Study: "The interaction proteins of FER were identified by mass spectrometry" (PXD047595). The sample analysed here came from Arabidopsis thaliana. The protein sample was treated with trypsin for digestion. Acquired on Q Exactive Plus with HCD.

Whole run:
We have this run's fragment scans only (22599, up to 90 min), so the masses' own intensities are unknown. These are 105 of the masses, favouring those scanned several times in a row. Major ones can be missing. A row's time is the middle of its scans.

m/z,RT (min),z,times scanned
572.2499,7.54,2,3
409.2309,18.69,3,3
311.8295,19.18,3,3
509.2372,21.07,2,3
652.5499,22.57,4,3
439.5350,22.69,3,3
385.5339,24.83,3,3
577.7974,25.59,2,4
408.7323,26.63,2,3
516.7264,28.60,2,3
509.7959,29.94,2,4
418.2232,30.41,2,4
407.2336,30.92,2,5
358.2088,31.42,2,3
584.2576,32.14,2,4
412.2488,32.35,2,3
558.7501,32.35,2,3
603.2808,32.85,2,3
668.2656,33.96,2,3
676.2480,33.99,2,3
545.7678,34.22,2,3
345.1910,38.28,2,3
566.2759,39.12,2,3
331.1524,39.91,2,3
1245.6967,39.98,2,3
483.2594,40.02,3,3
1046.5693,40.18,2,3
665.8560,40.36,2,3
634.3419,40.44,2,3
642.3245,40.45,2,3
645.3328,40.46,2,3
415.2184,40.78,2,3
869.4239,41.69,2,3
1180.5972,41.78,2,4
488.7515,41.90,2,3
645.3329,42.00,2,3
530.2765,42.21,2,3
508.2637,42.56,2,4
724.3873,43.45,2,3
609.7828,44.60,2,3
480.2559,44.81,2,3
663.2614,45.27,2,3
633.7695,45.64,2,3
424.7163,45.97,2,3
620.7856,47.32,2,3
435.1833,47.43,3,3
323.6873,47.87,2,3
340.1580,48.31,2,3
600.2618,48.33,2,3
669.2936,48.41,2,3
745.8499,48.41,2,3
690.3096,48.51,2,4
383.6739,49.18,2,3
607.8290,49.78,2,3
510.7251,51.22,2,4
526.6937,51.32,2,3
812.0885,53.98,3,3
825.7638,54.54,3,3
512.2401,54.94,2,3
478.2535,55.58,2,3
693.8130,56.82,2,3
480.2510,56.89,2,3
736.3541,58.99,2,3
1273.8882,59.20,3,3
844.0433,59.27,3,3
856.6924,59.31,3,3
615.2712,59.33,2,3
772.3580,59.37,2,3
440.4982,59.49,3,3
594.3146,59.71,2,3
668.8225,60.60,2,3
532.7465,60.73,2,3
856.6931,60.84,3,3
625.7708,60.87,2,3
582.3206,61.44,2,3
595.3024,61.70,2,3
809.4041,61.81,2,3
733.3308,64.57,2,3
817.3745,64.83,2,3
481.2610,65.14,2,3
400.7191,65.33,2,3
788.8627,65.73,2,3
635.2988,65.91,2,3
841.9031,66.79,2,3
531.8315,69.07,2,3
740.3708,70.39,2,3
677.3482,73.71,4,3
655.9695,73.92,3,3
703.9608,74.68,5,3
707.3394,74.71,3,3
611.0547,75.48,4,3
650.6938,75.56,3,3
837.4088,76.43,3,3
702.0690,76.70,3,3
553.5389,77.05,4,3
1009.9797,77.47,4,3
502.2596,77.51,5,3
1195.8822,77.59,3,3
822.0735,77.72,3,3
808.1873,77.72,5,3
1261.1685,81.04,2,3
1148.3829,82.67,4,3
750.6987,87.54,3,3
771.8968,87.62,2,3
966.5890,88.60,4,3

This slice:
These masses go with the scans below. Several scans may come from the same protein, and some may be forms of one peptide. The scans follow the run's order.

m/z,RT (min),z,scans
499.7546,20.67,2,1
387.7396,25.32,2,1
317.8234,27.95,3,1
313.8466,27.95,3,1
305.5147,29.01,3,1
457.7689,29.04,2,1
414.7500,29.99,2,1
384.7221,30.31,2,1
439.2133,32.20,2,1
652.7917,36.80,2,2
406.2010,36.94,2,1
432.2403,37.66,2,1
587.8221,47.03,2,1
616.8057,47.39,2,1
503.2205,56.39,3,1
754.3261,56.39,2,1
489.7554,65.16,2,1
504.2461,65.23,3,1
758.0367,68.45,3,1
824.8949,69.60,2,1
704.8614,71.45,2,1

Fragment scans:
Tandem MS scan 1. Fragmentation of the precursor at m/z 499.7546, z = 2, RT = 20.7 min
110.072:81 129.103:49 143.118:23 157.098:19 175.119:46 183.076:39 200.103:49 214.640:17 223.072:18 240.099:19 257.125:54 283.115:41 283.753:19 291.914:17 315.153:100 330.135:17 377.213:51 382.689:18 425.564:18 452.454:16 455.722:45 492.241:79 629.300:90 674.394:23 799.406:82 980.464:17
Identified fragments: none made
Proposed sequence: unassigned

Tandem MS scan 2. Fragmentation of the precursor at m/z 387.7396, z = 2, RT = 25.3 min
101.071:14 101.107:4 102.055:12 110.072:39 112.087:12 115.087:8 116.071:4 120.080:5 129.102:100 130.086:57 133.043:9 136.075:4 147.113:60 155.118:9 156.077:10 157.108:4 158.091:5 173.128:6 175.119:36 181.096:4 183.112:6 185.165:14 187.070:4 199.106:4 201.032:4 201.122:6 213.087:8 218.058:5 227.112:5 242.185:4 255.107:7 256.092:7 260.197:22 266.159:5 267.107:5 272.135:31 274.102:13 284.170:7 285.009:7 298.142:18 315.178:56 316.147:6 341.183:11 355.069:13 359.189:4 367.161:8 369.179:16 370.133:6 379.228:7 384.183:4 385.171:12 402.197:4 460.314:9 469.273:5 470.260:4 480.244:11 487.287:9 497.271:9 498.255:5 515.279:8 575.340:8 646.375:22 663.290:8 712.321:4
Identified fragments: 129.10 (y1-H2O), 147.11 (y1), 130.09 (y1-NH3), 315.18 (y6-NH3++), 260.20 (y2), 646.38 (y6), 298.14 (b3-NH3), 274.10 (int. ADS), 385.17 (b4-NH3), 460.31 (y4), 487.29 (a5), 497.27 (b5-H2O), 515.28 (b5), 575.34 (y5), 379.23 (p-NH3++), 256.09 (int. ADS-H2O), 183.11 (b2-NH3), 498.26 (b5-NH3), 101.11 (a1), 242.19 (y2-H2O), 384.18 (b4-H2O), 402.20 (b4)
Proposed sequence: KADSIIK
Match confidence: 0.98

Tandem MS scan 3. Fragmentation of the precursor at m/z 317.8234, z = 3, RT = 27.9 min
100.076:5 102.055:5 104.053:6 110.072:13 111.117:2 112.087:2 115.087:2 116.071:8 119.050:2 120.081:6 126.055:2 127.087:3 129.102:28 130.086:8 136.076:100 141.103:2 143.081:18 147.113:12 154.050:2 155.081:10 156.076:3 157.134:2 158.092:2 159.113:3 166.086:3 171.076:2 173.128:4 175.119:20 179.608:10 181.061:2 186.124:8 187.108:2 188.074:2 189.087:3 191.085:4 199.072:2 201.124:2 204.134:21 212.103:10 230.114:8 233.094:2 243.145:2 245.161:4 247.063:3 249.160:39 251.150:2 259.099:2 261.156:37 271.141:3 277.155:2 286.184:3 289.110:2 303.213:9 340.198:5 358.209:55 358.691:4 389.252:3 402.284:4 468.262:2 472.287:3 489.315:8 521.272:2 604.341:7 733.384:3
Identified fragments: 175.12 (y1), 303.21 (y2), 489.32 (y4), 604.34 (y5), 104.05 (immonium M), 102.06 (immonium E), 191.09 (a2), 245.16 (y4++), 402.28 (y3), 472.29 (y4-NH3), 733.38 (y6), 286.18 (y2-NH3), 112.09 (immonium R-NH3), 158.09 (y1-NH3)
Proposed sequence: SMEDSVKR
Match confidence: 0.90

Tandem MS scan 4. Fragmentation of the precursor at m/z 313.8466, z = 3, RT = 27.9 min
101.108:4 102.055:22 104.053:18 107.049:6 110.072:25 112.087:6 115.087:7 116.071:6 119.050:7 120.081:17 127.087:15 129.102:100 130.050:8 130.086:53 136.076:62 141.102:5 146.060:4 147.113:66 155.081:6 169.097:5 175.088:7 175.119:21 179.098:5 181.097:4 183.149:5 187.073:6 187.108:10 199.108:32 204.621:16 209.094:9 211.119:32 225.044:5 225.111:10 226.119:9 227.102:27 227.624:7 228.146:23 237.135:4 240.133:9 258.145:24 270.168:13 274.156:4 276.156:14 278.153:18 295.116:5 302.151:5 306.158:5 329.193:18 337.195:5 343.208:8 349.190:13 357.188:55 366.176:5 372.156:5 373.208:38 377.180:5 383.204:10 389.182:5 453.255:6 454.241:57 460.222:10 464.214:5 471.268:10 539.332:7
Identified fragments: 129.10 (y1-H2O), 147.11 (y1), 454.24 (b4), 357.19 (b3), 130.09 (y1-NH3), 373.21 (y3), 211.12 (b2-NH3), 258.15 (y2-H2O), 228.15 (b2), 102.06 (immonium E), 329.19 (a3), 276.16 (y2), 383.20 (int. REP), 187.11 (y3++), 227.62 (b4++), 112.09 (immonium R-NH3), 179.10 (b3++), 101.11 (immonium K)
Proposed sequence: AREPIPEK
Match confidence: 0.99

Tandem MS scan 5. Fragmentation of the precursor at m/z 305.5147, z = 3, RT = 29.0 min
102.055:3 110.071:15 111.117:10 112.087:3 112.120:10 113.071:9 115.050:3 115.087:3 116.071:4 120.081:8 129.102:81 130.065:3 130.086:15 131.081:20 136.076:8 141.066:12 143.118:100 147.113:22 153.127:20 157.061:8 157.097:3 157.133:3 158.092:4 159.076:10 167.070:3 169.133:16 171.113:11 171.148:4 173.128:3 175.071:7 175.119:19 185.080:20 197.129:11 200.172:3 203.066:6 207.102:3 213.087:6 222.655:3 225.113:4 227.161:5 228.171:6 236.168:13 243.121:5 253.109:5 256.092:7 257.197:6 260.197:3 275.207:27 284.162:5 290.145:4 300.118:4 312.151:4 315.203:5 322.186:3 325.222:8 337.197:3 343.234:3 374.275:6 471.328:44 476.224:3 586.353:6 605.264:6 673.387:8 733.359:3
Identified fragments: 143.12 (a2), 129.10 (y1-H2O), 471.33 (y4), 275.21 (y2), 147.11 (y1), 130.09 (y1-NH3), 236.17 (y4++), 171.11 (b2), 673.39 (y6), 325.22 (int. PVK), 257.20 (y2-H2O), 586.35 (y5), 374.28 (y3), 300.12 (int. SDP), 337.20 (y6++)
Proposed sequence: GLASDPVKK
Match confidence: 0.99

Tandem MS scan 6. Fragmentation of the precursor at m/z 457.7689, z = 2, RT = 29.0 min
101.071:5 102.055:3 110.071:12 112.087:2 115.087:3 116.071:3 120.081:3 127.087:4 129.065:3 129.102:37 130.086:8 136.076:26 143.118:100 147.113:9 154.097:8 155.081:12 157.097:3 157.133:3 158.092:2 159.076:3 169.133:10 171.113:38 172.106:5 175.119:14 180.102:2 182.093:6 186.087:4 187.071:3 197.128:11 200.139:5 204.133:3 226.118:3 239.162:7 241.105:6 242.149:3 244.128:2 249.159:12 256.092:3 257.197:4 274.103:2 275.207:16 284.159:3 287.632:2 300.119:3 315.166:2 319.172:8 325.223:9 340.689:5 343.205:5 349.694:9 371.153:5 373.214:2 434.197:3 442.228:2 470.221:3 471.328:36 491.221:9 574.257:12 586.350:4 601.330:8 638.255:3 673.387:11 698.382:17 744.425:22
Same neutral mass as scan 5, in a different charge state and at about the same time. Shared peaks include scan 5's b2, y1, y2, y4, y5 and y6.
Identified fragments: 143.12 (a2), 171.11 (b2), 129.10 (y1-H2O), 471.33 (y4), 744.43 (y7), 275.21 (y2), 673.39 (y6), 197.13 (int. PV), 169.13 (int. PV-CO), 325.22 (int. PVK), 147.11 (y1), 130.09 (y1-NH3), 371.15 (int. ASDP), 257.20 (y2-H2O), 586.35 (y5), 159.08 (int. AS), 242.15 (b3), 300.12 (int. SDP), 256.09 (int. ASD-H2O), 274.10 (int. ASD)
Proposed sequence: GLASDPVKK
Match confidence: 0.99

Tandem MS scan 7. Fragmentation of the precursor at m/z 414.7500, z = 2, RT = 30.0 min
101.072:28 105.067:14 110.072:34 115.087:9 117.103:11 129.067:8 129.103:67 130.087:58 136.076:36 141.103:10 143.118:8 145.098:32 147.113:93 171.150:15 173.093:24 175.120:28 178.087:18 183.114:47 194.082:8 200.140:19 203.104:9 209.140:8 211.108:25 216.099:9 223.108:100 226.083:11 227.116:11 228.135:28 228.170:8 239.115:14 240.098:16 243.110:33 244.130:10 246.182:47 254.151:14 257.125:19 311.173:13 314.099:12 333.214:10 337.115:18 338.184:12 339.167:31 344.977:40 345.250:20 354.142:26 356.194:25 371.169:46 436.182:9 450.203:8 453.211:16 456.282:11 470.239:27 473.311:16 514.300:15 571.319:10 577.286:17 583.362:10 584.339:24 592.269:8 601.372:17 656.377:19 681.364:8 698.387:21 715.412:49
Identified fragments: 147.11 (y1), 129.10 (y1-H2O), 130.09 (y1-NH3), 715.41 (y6), 246.18 (y2), 371.17 (int. NQQ), 339.17 (b3-NH3), 101.07 (immonium Q), 228.14 (b2), 470.24 (int. NQQV), 211.11 (b2-NH3), 356.19 (b3), 584.34 (y5-NH3), 698.39 (y6-NH3), 345.25 (y3), 200.14 (a2), 601.37 (y5), 473.31 (y4), 338.18 (b3-H2O), 456.28 (y4-NH3), 228.17 (y2-H2O)
Proposed sequence: LNQQVVK
Match confidence: 0.99

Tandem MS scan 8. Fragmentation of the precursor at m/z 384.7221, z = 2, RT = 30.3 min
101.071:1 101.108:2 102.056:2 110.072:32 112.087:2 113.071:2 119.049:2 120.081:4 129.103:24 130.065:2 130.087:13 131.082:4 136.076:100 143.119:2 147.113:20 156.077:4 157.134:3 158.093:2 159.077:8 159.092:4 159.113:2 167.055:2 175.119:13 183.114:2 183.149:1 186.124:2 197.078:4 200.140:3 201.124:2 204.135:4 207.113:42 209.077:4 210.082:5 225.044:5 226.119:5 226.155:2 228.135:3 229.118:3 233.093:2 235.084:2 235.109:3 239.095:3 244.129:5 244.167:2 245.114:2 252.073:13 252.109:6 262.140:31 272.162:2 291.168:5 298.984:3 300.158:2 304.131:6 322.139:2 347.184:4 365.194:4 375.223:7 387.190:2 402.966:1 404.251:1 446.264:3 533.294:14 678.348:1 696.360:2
Identified fragments: 110.07 (immonium H), 129.10 (y1-H2O), 147.11 (y1), 130.09 (y1-NH3), 252.11 (b3), 291.17 (y3), 204.14 (y2), 365.19 (b4), 347.18 (b4-H2O), 186.12 (y2-H2O), 101.11 (immonium K), 404.25 (y4)
Proposed sequence: GHGLLSGK
Match confidence: 0.98

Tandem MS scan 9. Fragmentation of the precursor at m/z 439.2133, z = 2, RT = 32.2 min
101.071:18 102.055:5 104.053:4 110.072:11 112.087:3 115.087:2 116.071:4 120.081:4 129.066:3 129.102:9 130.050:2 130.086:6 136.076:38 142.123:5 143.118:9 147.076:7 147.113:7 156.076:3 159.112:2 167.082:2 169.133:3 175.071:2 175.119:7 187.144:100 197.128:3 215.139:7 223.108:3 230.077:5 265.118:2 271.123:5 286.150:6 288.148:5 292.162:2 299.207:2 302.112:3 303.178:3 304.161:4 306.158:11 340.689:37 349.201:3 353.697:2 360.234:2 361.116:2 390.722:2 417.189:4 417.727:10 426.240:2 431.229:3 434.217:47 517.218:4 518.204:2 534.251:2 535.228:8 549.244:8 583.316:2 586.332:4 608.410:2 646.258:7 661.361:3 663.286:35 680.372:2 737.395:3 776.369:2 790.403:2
Identified fragments: 187.14 (a2), 434.22 (y3), 663.29 (y5), 101.07 (immonium Q), 549.24 (y4), 215.14 (b2), 646.26 (y5-NH3), 147.08 (y1), 286.15 (y2-NH3), 288.15 (int. MR), 230.08 (int. ND), 417.19 (y3-NH3), 104.05 (immonium M), 517.22 (int. NDMR), 129.07 (y1-H2O), 303.18 (y2), 197.13 (b2-H2O), 112.09 (immonium R-NH3), 776.37 (y6), 130.05 (y1-NH3), 361.12 (int. NDM)
Proposed sequence: TLNDMRQ
Match confidence: 0.99

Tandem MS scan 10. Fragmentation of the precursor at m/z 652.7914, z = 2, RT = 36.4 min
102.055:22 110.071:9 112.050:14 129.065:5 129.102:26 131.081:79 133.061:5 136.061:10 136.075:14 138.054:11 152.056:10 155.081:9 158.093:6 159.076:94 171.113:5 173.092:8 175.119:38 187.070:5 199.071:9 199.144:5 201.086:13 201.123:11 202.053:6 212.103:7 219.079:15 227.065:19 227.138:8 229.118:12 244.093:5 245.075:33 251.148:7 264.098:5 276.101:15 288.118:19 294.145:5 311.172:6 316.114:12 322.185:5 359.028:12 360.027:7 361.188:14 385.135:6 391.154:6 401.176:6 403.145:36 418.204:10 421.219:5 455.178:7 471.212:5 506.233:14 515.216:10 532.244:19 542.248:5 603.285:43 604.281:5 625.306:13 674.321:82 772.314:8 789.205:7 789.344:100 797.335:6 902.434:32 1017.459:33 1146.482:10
Identified fragments: 789.34 (y7), 159.08 (b2), 674.32 (y6), 131.08 (a2), 603.29 (y5), 175.12 (y1), 403.15 (b4), 1017.46 (y9), 245.08 (int. ED), 902.43 (y8), 102.06 (immonium E), 532.24 (y4), 288.12 (b3), 227.07 (int. ED-H2O), 201.09 (int. AE), 229.12 (int. DI), 316.11 (int. AED), 201.12 (int. DI-CO), 515.22 (y4-NH3), 418.20 (y3), 772.31 (y7-NH3), 173.09 (int. AE-CO), 385.14 (b4-H2O), 158.09 (y1-NH3), 401.18 (y3-NH3), 187.07 (int. DA), 244.09 (int. NE)
Proposed sequence: SAEDIDAANNER
Match confidence: 0.99

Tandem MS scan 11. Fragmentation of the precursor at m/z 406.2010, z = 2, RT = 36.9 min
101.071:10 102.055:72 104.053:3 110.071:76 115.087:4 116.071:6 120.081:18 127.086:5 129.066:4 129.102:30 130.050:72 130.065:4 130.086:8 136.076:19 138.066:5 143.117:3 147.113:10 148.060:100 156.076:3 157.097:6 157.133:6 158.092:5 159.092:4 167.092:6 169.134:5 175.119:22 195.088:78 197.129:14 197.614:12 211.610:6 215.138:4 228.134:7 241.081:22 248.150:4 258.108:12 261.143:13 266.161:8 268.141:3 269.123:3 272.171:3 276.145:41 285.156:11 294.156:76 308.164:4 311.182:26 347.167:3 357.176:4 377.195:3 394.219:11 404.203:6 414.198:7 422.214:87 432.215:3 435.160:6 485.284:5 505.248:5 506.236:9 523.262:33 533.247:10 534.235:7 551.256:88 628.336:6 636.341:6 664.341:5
Identified fragments: 148.06 (y1), 551.26 (b5), 422.21 (b4), 195.09 (b2), 110.07 (immonium H), 294.16 (b3), 130.05 (y1-H2O), 102.06 (immonium E), 276.15 (b3-H2O), 523.26 (a5), 129.10 (int. GV-CO), 261.14 (y2), 258.11 (int. QE), 285.16 (int. GVQ), 394.22 (a4), 101.07 (immonium Q), 533.25 (b5-H2O), 266.16 (a3), 414.20 (int. GVQE), 534.24 (b5-NH3), 228.13 (int. VQ), 211.61 (b4++), 157.10 (int. GV), 636.34 (a6), 167.09 (a2), 404.20 (b4-H2O), 664.34 (b6), 357.18 (int. VQE)
Proposed sequence: HGVQELE
Match confidence: 0.95

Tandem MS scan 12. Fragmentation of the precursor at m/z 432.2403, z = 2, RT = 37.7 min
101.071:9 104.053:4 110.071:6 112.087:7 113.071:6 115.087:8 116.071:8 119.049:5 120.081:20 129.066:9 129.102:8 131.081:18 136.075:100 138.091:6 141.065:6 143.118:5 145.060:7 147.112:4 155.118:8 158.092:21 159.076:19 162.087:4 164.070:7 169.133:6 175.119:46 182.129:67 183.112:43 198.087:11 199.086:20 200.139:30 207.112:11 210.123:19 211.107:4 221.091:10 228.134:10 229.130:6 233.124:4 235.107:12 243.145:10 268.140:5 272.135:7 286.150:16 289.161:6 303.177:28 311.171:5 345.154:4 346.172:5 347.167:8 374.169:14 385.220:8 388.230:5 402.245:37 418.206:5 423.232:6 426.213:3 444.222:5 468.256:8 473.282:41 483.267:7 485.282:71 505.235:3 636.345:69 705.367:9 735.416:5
Identified fragments: 136.08 (immonium Y), 636.35 (y6), 175.12 (y1), 473.28 (y5), 402.25 (y4), 200.14 (a2), 303.18 (y3), 158.09 (y1-NH3), 210.12 (b2-H2O), 286.15 (y3-NH3), 374.17 (b3-NH3), 235.11 (int. YA), 207.11 (int. YA-CO), 228.13 (b2), 101.07 (a1), 129.07 (int. GA), 385.22 (y4-NH3), 112.09 (immonium R-NH3), 229.13 (y2-NH3), 423.23 (p-H2O++), 735.42 (y7), 444.22 (b4-H2O), 211.11 (b2-NH3)
Proposed sequence: QVYAVGAR
Match confidence: 0.99

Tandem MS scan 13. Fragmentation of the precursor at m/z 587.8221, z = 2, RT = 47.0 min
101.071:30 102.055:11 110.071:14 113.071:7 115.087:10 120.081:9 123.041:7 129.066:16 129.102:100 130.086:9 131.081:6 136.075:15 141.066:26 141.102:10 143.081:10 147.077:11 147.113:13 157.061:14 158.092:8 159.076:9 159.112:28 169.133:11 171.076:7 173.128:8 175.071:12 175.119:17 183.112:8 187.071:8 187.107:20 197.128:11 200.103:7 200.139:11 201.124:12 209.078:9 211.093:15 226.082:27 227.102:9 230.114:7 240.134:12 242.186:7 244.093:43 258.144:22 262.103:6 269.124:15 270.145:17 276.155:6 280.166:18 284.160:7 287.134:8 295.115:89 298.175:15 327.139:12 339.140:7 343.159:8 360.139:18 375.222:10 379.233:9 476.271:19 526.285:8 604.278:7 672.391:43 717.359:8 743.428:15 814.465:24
Identified fragments: 129.10 (y1-H2O), 672.39 (y6), 244.09 (b3-H2O), 814.47 (y8), 258.14 (y2-H2O), 476.27 (y4), 280.17 (int. PVT-H2O), 743.43 (y7), 298.18 (int. PVT), 157.06 (b2-H2O), 147.11 (y1), 240.13 (int. AAP), 175.07 (b2), 102.06 (immonium E), 147.08 (a2), 375.22 (y3), 130.09 (y1-NH3), 343.16 (b4-H2O), 526.29 (int. PVTVE), 276.16 (y2), 262.10 (b3)
Proposed sequence: SSSVAAPVTVEK
Match confidence: 0.99

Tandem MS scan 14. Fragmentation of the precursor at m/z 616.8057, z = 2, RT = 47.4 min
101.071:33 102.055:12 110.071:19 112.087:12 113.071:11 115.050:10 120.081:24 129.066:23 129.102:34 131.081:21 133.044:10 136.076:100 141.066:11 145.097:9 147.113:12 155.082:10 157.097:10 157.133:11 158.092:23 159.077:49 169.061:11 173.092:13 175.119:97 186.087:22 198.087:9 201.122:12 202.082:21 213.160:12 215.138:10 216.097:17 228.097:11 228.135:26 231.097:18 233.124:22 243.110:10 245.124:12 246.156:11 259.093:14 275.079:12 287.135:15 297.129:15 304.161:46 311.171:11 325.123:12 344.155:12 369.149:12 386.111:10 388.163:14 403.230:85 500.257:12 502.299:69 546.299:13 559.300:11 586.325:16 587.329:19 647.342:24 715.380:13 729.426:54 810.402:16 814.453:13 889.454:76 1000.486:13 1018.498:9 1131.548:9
Identified fragments: none made
Proposed sequence: none found

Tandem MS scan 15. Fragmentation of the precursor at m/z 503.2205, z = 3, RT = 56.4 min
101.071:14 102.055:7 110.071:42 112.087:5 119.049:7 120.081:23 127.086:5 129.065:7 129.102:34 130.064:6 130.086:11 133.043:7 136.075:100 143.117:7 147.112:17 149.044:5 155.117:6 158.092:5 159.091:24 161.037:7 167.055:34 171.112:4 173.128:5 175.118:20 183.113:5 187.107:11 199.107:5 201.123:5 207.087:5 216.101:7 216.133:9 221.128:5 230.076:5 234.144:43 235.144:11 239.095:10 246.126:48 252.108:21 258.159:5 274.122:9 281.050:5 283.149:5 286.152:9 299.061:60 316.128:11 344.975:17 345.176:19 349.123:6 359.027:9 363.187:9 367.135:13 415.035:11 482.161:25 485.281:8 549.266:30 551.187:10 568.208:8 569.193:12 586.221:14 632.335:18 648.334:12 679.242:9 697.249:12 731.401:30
Identified fragments: 136.08 (immonium Y), 234.14 (y2), 110.07 (immonium H), 129.10 (y1-H2O), 549.27 (y4), 482.16 (b4), 159.09 (immonium W), 252.11 (b2), 345.18 (y3-H2O), 147.11 (y1), 101.07 (immonium Q), 367.14 (b3), 569.19 (b5), 697.25 (b6), 648.33 (y5), 130.09 (y1-NH3), 316.13 (int. WE), 551.19 (b5-H2O), 679.24 (b6-H2O), 216.13 (y2-H2O), 363.19 (y3), 286.15 (int. VW), 102.06 (immonium E), 349.12 (b3-H2O), 258.16 (int. VW-CO), 230.08 (int. ND)
Proposed sequence: HNDDSQYVWESK
Match confidence: 0.99

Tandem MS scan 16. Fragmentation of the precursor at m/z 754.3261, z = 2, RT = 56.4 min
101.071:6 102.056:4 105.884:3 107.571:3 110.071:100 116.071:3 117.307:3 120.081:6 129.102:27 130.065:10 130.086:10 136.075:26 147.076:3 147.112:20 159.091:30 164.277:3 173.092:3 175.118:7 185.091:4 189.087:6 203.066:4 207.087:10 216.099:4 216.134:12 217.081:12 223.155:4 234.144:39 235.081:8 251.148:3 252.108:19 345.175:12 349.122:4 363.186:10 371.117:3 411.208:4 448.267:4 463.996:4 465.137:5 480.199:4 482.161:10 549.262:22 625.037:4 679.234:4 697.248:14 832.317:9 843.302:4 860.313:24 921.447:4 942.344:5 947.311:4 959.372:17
Same neutral mass as scan 15, at another charge and at about the same time. Shared peaks include scan 15's b2, b4, b6, y1, y2, y3 and y4.
Identified fragments: 110.07 (immonium H), 234.14 (y2), 159.09 (immonium W), 129.10 (y1-H2O), 136.08 (immonium Y), 860.31 (b7), 549.26 (y4), 147.11 (y1), 252.11 (b2), 697.25 (b6), 217.08 (int. ES), 345.18 (y3-H2O), 216.13 (y2-H2O), 363.19 (y3), 482.16 (b4), 130.09 (y1-NH3), 832.32 (a7), 235.08 (b2-NH3), 189.09 (int. ES-CO), 101.07 (immonium Q), 465.14 (b4-NH3), 921.45 (y7-H2O), 203.07 (int. DS), 102.06 (immonium E), 480.20 (b8++), 679.23 (b6-H2O), 349.12 (b3-H2O)
Proposed sequence: HNDDSQYVWESK
Match confidence: 0.99

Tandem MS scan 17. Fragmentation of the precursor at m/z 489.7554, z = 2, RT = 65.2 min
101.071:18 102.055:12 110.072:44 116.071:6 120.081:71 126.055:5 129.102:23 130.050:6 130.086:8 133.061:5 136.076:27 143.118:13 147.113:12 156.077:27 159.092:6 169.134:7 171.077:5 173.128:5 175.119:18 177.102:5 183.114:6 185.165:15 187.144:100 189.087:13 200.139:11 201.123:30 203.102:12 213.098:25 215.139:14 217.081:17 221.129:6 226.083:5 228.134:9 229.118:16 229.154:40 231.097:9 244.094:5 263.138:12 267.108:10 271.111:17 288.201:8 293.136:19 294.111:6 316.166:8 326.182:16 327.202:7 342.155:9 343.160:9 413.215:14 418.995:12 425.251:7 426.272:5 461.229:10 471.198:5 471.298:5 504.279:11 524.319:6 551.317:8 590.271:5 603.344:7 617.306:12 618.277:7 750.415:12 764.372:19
Identified fragments: 187.14 (a2), 120.08 (immonium F), 110.07 (immonium H), 129.10 (y1-H2O), 764.37 (y6), 215.14 (b2), 413.22 (y3), 102.06 (immonium E), 147.11 (y1), 617.31 (y5), 342.16 (int. GFH), 130.09 (y1-NH3), 471.20 (int. GFHE)
Proposed sequence: TLFGFHEK
Match confidence: 0.95

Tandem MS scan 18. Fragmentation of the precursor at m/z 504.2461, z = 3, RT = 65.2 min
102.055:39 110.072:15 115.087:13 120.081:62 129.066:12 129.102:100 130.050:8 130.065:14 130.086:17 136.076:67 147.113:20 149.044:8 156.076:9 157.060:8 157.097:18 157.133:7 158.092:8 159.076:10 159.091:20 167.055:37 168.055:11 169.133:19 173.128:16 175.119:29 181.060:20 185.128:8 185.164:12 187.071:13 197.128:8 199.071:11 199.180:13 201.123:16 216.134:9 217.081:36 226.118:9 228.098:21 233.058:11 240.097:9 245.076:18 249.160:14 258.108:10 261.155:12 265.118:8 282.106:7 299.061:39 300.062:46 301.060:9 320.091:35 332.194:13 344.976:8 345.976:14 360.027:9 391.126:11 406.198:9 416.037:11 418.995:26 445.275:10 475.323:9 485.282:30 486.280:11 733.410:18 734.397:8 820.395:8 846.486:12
Identified fragments: 129.10 (y1-H2O), 136.08 (immonium Y), 102.06 (immonium E), 217.08 (a2), 147.11 (y1), 245.08 (b2), 733.41 (y6), 130.09 (y1-NH3), 846.49 (y7), 475.32 (y4)
Proposed sequence: DEAGEYLEESKLK
Match confidence: 0.90

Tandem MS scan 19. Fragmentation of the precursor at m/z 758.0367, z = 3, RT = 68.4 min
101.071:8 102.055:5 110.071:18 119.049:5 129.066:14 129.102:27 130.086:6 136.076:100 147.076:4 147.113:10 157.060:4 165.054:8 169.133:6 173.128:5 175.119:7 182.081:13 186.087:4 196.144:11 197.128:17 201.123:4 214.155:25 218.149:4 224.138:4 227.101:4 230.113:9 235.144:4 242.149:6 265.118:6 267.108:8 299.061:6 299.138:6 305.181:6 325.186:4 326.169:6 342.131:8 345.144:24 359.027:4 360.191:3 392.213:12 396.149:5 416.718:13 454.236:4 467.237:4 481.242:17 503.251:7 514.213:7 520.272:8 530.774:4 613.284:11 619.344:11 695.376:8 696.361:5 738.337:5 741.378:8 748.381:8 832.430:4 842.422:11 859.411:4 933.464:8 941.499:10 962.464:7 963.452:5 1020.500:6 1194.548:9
Identified fragments: 129.10 (y1-H2O), 214.16 (a2), 110.07 (immonium H), 481.24 (b8-H2O++), 416.72 (b7-H2O++), 392.21 (y4), 619.34 (y6), 147.11 (y1), 1194.55 (y12), 101.07 (a1), 748.38 (y7), 933.46 (y9), 520.27 (y5), 695.38 (b6-H2O), 962.46 (b8-NH3), 1020.50 (y10), 242.15 (b2), 130.09 (y1-NH3), 305.18 (y3), 326.17 (b3-NH3), 102.06 (immonium E), 696.36 (b6-NH3), 396.15 (int. EHE), 218.15 (y2), 224.14 (b2-H2O), 530.77 (b9-H2O++), 467.24 (y9++), 325.19 (b3-H2O), 859.41 (y8-NH3), 201.12 (y2-NH3), 832.43 (b7-H2O)
Proposed sequence: QITQIEHEVSSSGQEVQSSAK
Match confidence: 0.99

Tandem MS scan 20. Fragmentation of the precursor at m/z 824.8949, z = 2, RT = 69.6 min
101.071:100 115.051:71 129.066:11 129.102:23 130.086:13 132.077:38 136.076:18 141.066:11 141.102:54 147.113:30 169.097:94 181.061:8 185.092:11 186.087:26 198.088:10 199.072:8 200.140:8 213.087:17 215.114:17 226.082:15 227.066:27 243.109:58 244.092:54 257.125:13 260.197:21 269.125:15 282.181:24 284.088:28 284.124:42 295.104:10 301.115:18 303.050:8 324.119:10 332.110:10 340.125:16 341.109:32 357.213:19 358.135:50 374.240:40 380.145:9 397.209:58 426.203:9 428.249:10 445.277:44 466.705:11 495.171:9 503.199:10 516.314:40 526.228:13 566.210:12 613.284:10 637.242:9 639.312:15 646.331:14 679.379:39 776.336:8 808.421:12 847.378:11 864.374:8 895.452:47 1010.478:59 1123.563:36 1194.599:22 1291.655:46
Identified fragments: 101.07 (immonium Q), 169.10 (int. PA), 115.05 (b2), 1010.48 (y9), 397.21 (int. DPAL), 243.11 (b3), 141.10 (int. PA-CO), 244.09 (int. QD), 358.14 (b4), 895.45 (y8), 1291.66 (y12), 445.28 (y4), 284.12 (int. DPA), 516.31 (y5), 374.24 (y3), 679.38 (y6), 1123.56 (y10), 341.11 (b4-NH3), 147.11 (y1), 186.09 (int. GQ), 282.18 (int. PAL), 129.10 (y1-H2O), 1194.60 (y11), 260.20 (y2), 357.21 (y3-NH3), 136.08 (immonium Y), 301.12 (int. GQD), 215.11 (a3), 213.09 (int. DP), 340.13 (b4-H2O), 226.08 (b3-NH3), 639.31 (b7), 646.33 (y12++), 526.23 (b6), 130.09 (y1-NH3), 257.13 (int. AAN), 808.42 (y7), 185.09 (int. DP-CO), 428.25 (y4-NH3), 332.11 (int. DSE), 613.28 (int. PALDSE), 380.15 (int. SEY), 495.17 (int. DSEY)
Proposed sequence: GGQDPALDSEYAANLK
Match confidence: 0.99

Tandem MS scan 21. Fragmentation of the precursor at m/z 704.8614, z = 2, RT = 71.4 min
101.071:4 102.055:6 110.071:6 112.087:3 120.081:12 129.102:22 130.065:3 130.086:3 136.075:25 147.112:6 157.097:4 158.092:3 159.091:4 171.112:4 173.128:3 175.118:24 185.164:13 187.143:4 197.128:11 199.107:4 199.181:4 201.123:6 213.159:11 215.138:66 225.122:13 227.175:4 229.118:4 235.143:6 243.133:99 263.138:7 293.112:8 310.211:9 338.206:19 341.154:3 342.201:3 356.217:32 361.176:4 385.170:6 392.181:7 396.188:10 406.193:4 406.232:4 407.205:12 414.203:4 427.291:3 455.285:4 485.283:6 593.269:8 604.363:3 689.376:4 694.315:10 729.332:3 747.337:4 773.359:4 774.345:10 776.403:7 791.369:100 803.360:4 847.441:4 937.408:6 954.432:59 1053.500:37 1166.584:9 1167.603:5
Identified fragments: 791.37 (y7), 243.13 (b2), 215.14 (a2), 954.43 (y8), 1053.50 (y9), 356.22 (b3), 136.08 (immonium Y), 175.12 (y1), 338.21 (b3-H2O), 185.16 (int. IV-CO), 225.12 (b2-H2O), 407.21 (y3), 213.16 (int. IV), 694.32 (y6), 396.19 (y7++), 774.35 (y7-NH3), 1166.58 (y10), 593.27 (y5), 263.14 (int. VY), 385.17 (int. PTGE), 937.41 (y8-NH3), 235.14 (int. VY-CO), 102.06 (a1), 171.11 (int. PT-CO), 455.29 (b4), 773.36 (y7-H2O), 199.18 (int. LI-CO), 199.11 (int. PT), 227.18 (int. LI), 427.29 (a4), 112.09 (immonium R-NH3), 158.09 (y1-NH3)
Proposed sequence: ELIVYPTGETMR
Match confidence: 0.99

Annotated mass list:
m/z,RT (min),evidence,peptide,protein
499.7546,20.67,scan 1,no label,-
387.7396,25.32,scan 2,KADSIIK,APG
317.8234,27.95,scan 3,SMEDSVKR,RNJ
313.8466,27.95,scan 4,AREPIPEK,WAS/WASL-interacting family protein (F4HYQ1)
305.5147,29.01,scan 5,GLASDPVKK,LHCB4.2
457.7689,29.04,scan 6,GLASDPVKK,LHCB4.2
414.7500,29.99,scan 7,LNQQVVK,ESM1
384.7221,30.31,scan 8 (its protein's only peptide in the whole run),GHGLLSGK,UBP14 (rests on one peptide)
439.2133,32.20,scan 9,TLNDMRQ,"KRT9 of Homo sapiens (or a close relative), a contaminant"
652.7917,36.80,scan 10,SAEDIDAANNER,PREP1
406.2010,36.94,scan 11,HGVQELE,"KRT9 of Homo sapiens (or a close relative), a contaminant"
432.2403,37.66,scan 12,QVYAVGAR,APG
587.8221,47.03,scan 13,SSSVAAPVTVEK,WAS/WASL-interacting family protein (F4HYQ1)
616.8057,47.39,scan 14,no label,-
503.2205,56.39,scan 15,HNDDSQYVWESK,HSP90-7
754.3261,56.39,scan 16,HNDDSQYVWESK,HSP90-7
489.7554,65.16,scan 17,TLFGFHEK,APG
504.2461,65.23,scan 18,DEAGEYLEESKLK,HSP90-7
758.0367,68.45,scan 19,QITQIEHEVSSSGQEVQSSAK,"KRT9 of Homo sapiens (or a close relative), a contaminant"
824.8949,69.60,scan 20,GGQDPALDSEYAANLK,PER3
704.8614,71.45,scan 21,ELIVYPTGETMR,ESM1

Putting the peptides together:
- Scans 2, 12 and 17: 3 peptides of GDSL esterase/lipase APG (APG, Q9LU14). These scans cover residues 152-158, 204-211 and 229-236 of its 353 residues.
- Scans 4 and 13: 2 peptides of WAS/WASL-interacting family protein (At1g55160, F4HYQ1). These scans cover residues 134-145 and 160-167 of its 213 residues.
- Scans 7 and 21: 2 peptides of GDSL esterase/lipase ESM1 (ESM1, Q9LJG3). These scans cover residues 131-137 and 355-366 of its 392 residues.
- Scans 9, 11 and 19: 3 peptides of Keratin, type I cytoskeletal 9 (KRT9, P35527, Homo sapiens), a common contaminant. These scans cover residues 322-328, 348-368 and 375-381 of its 623 residues.
- Scans 15, 16 and 18: 2 peptides of Endoplasmin homolog (HSP90-7, Q9STX5). These scans cover residues 215-226 and 254-266 of its 823 residues.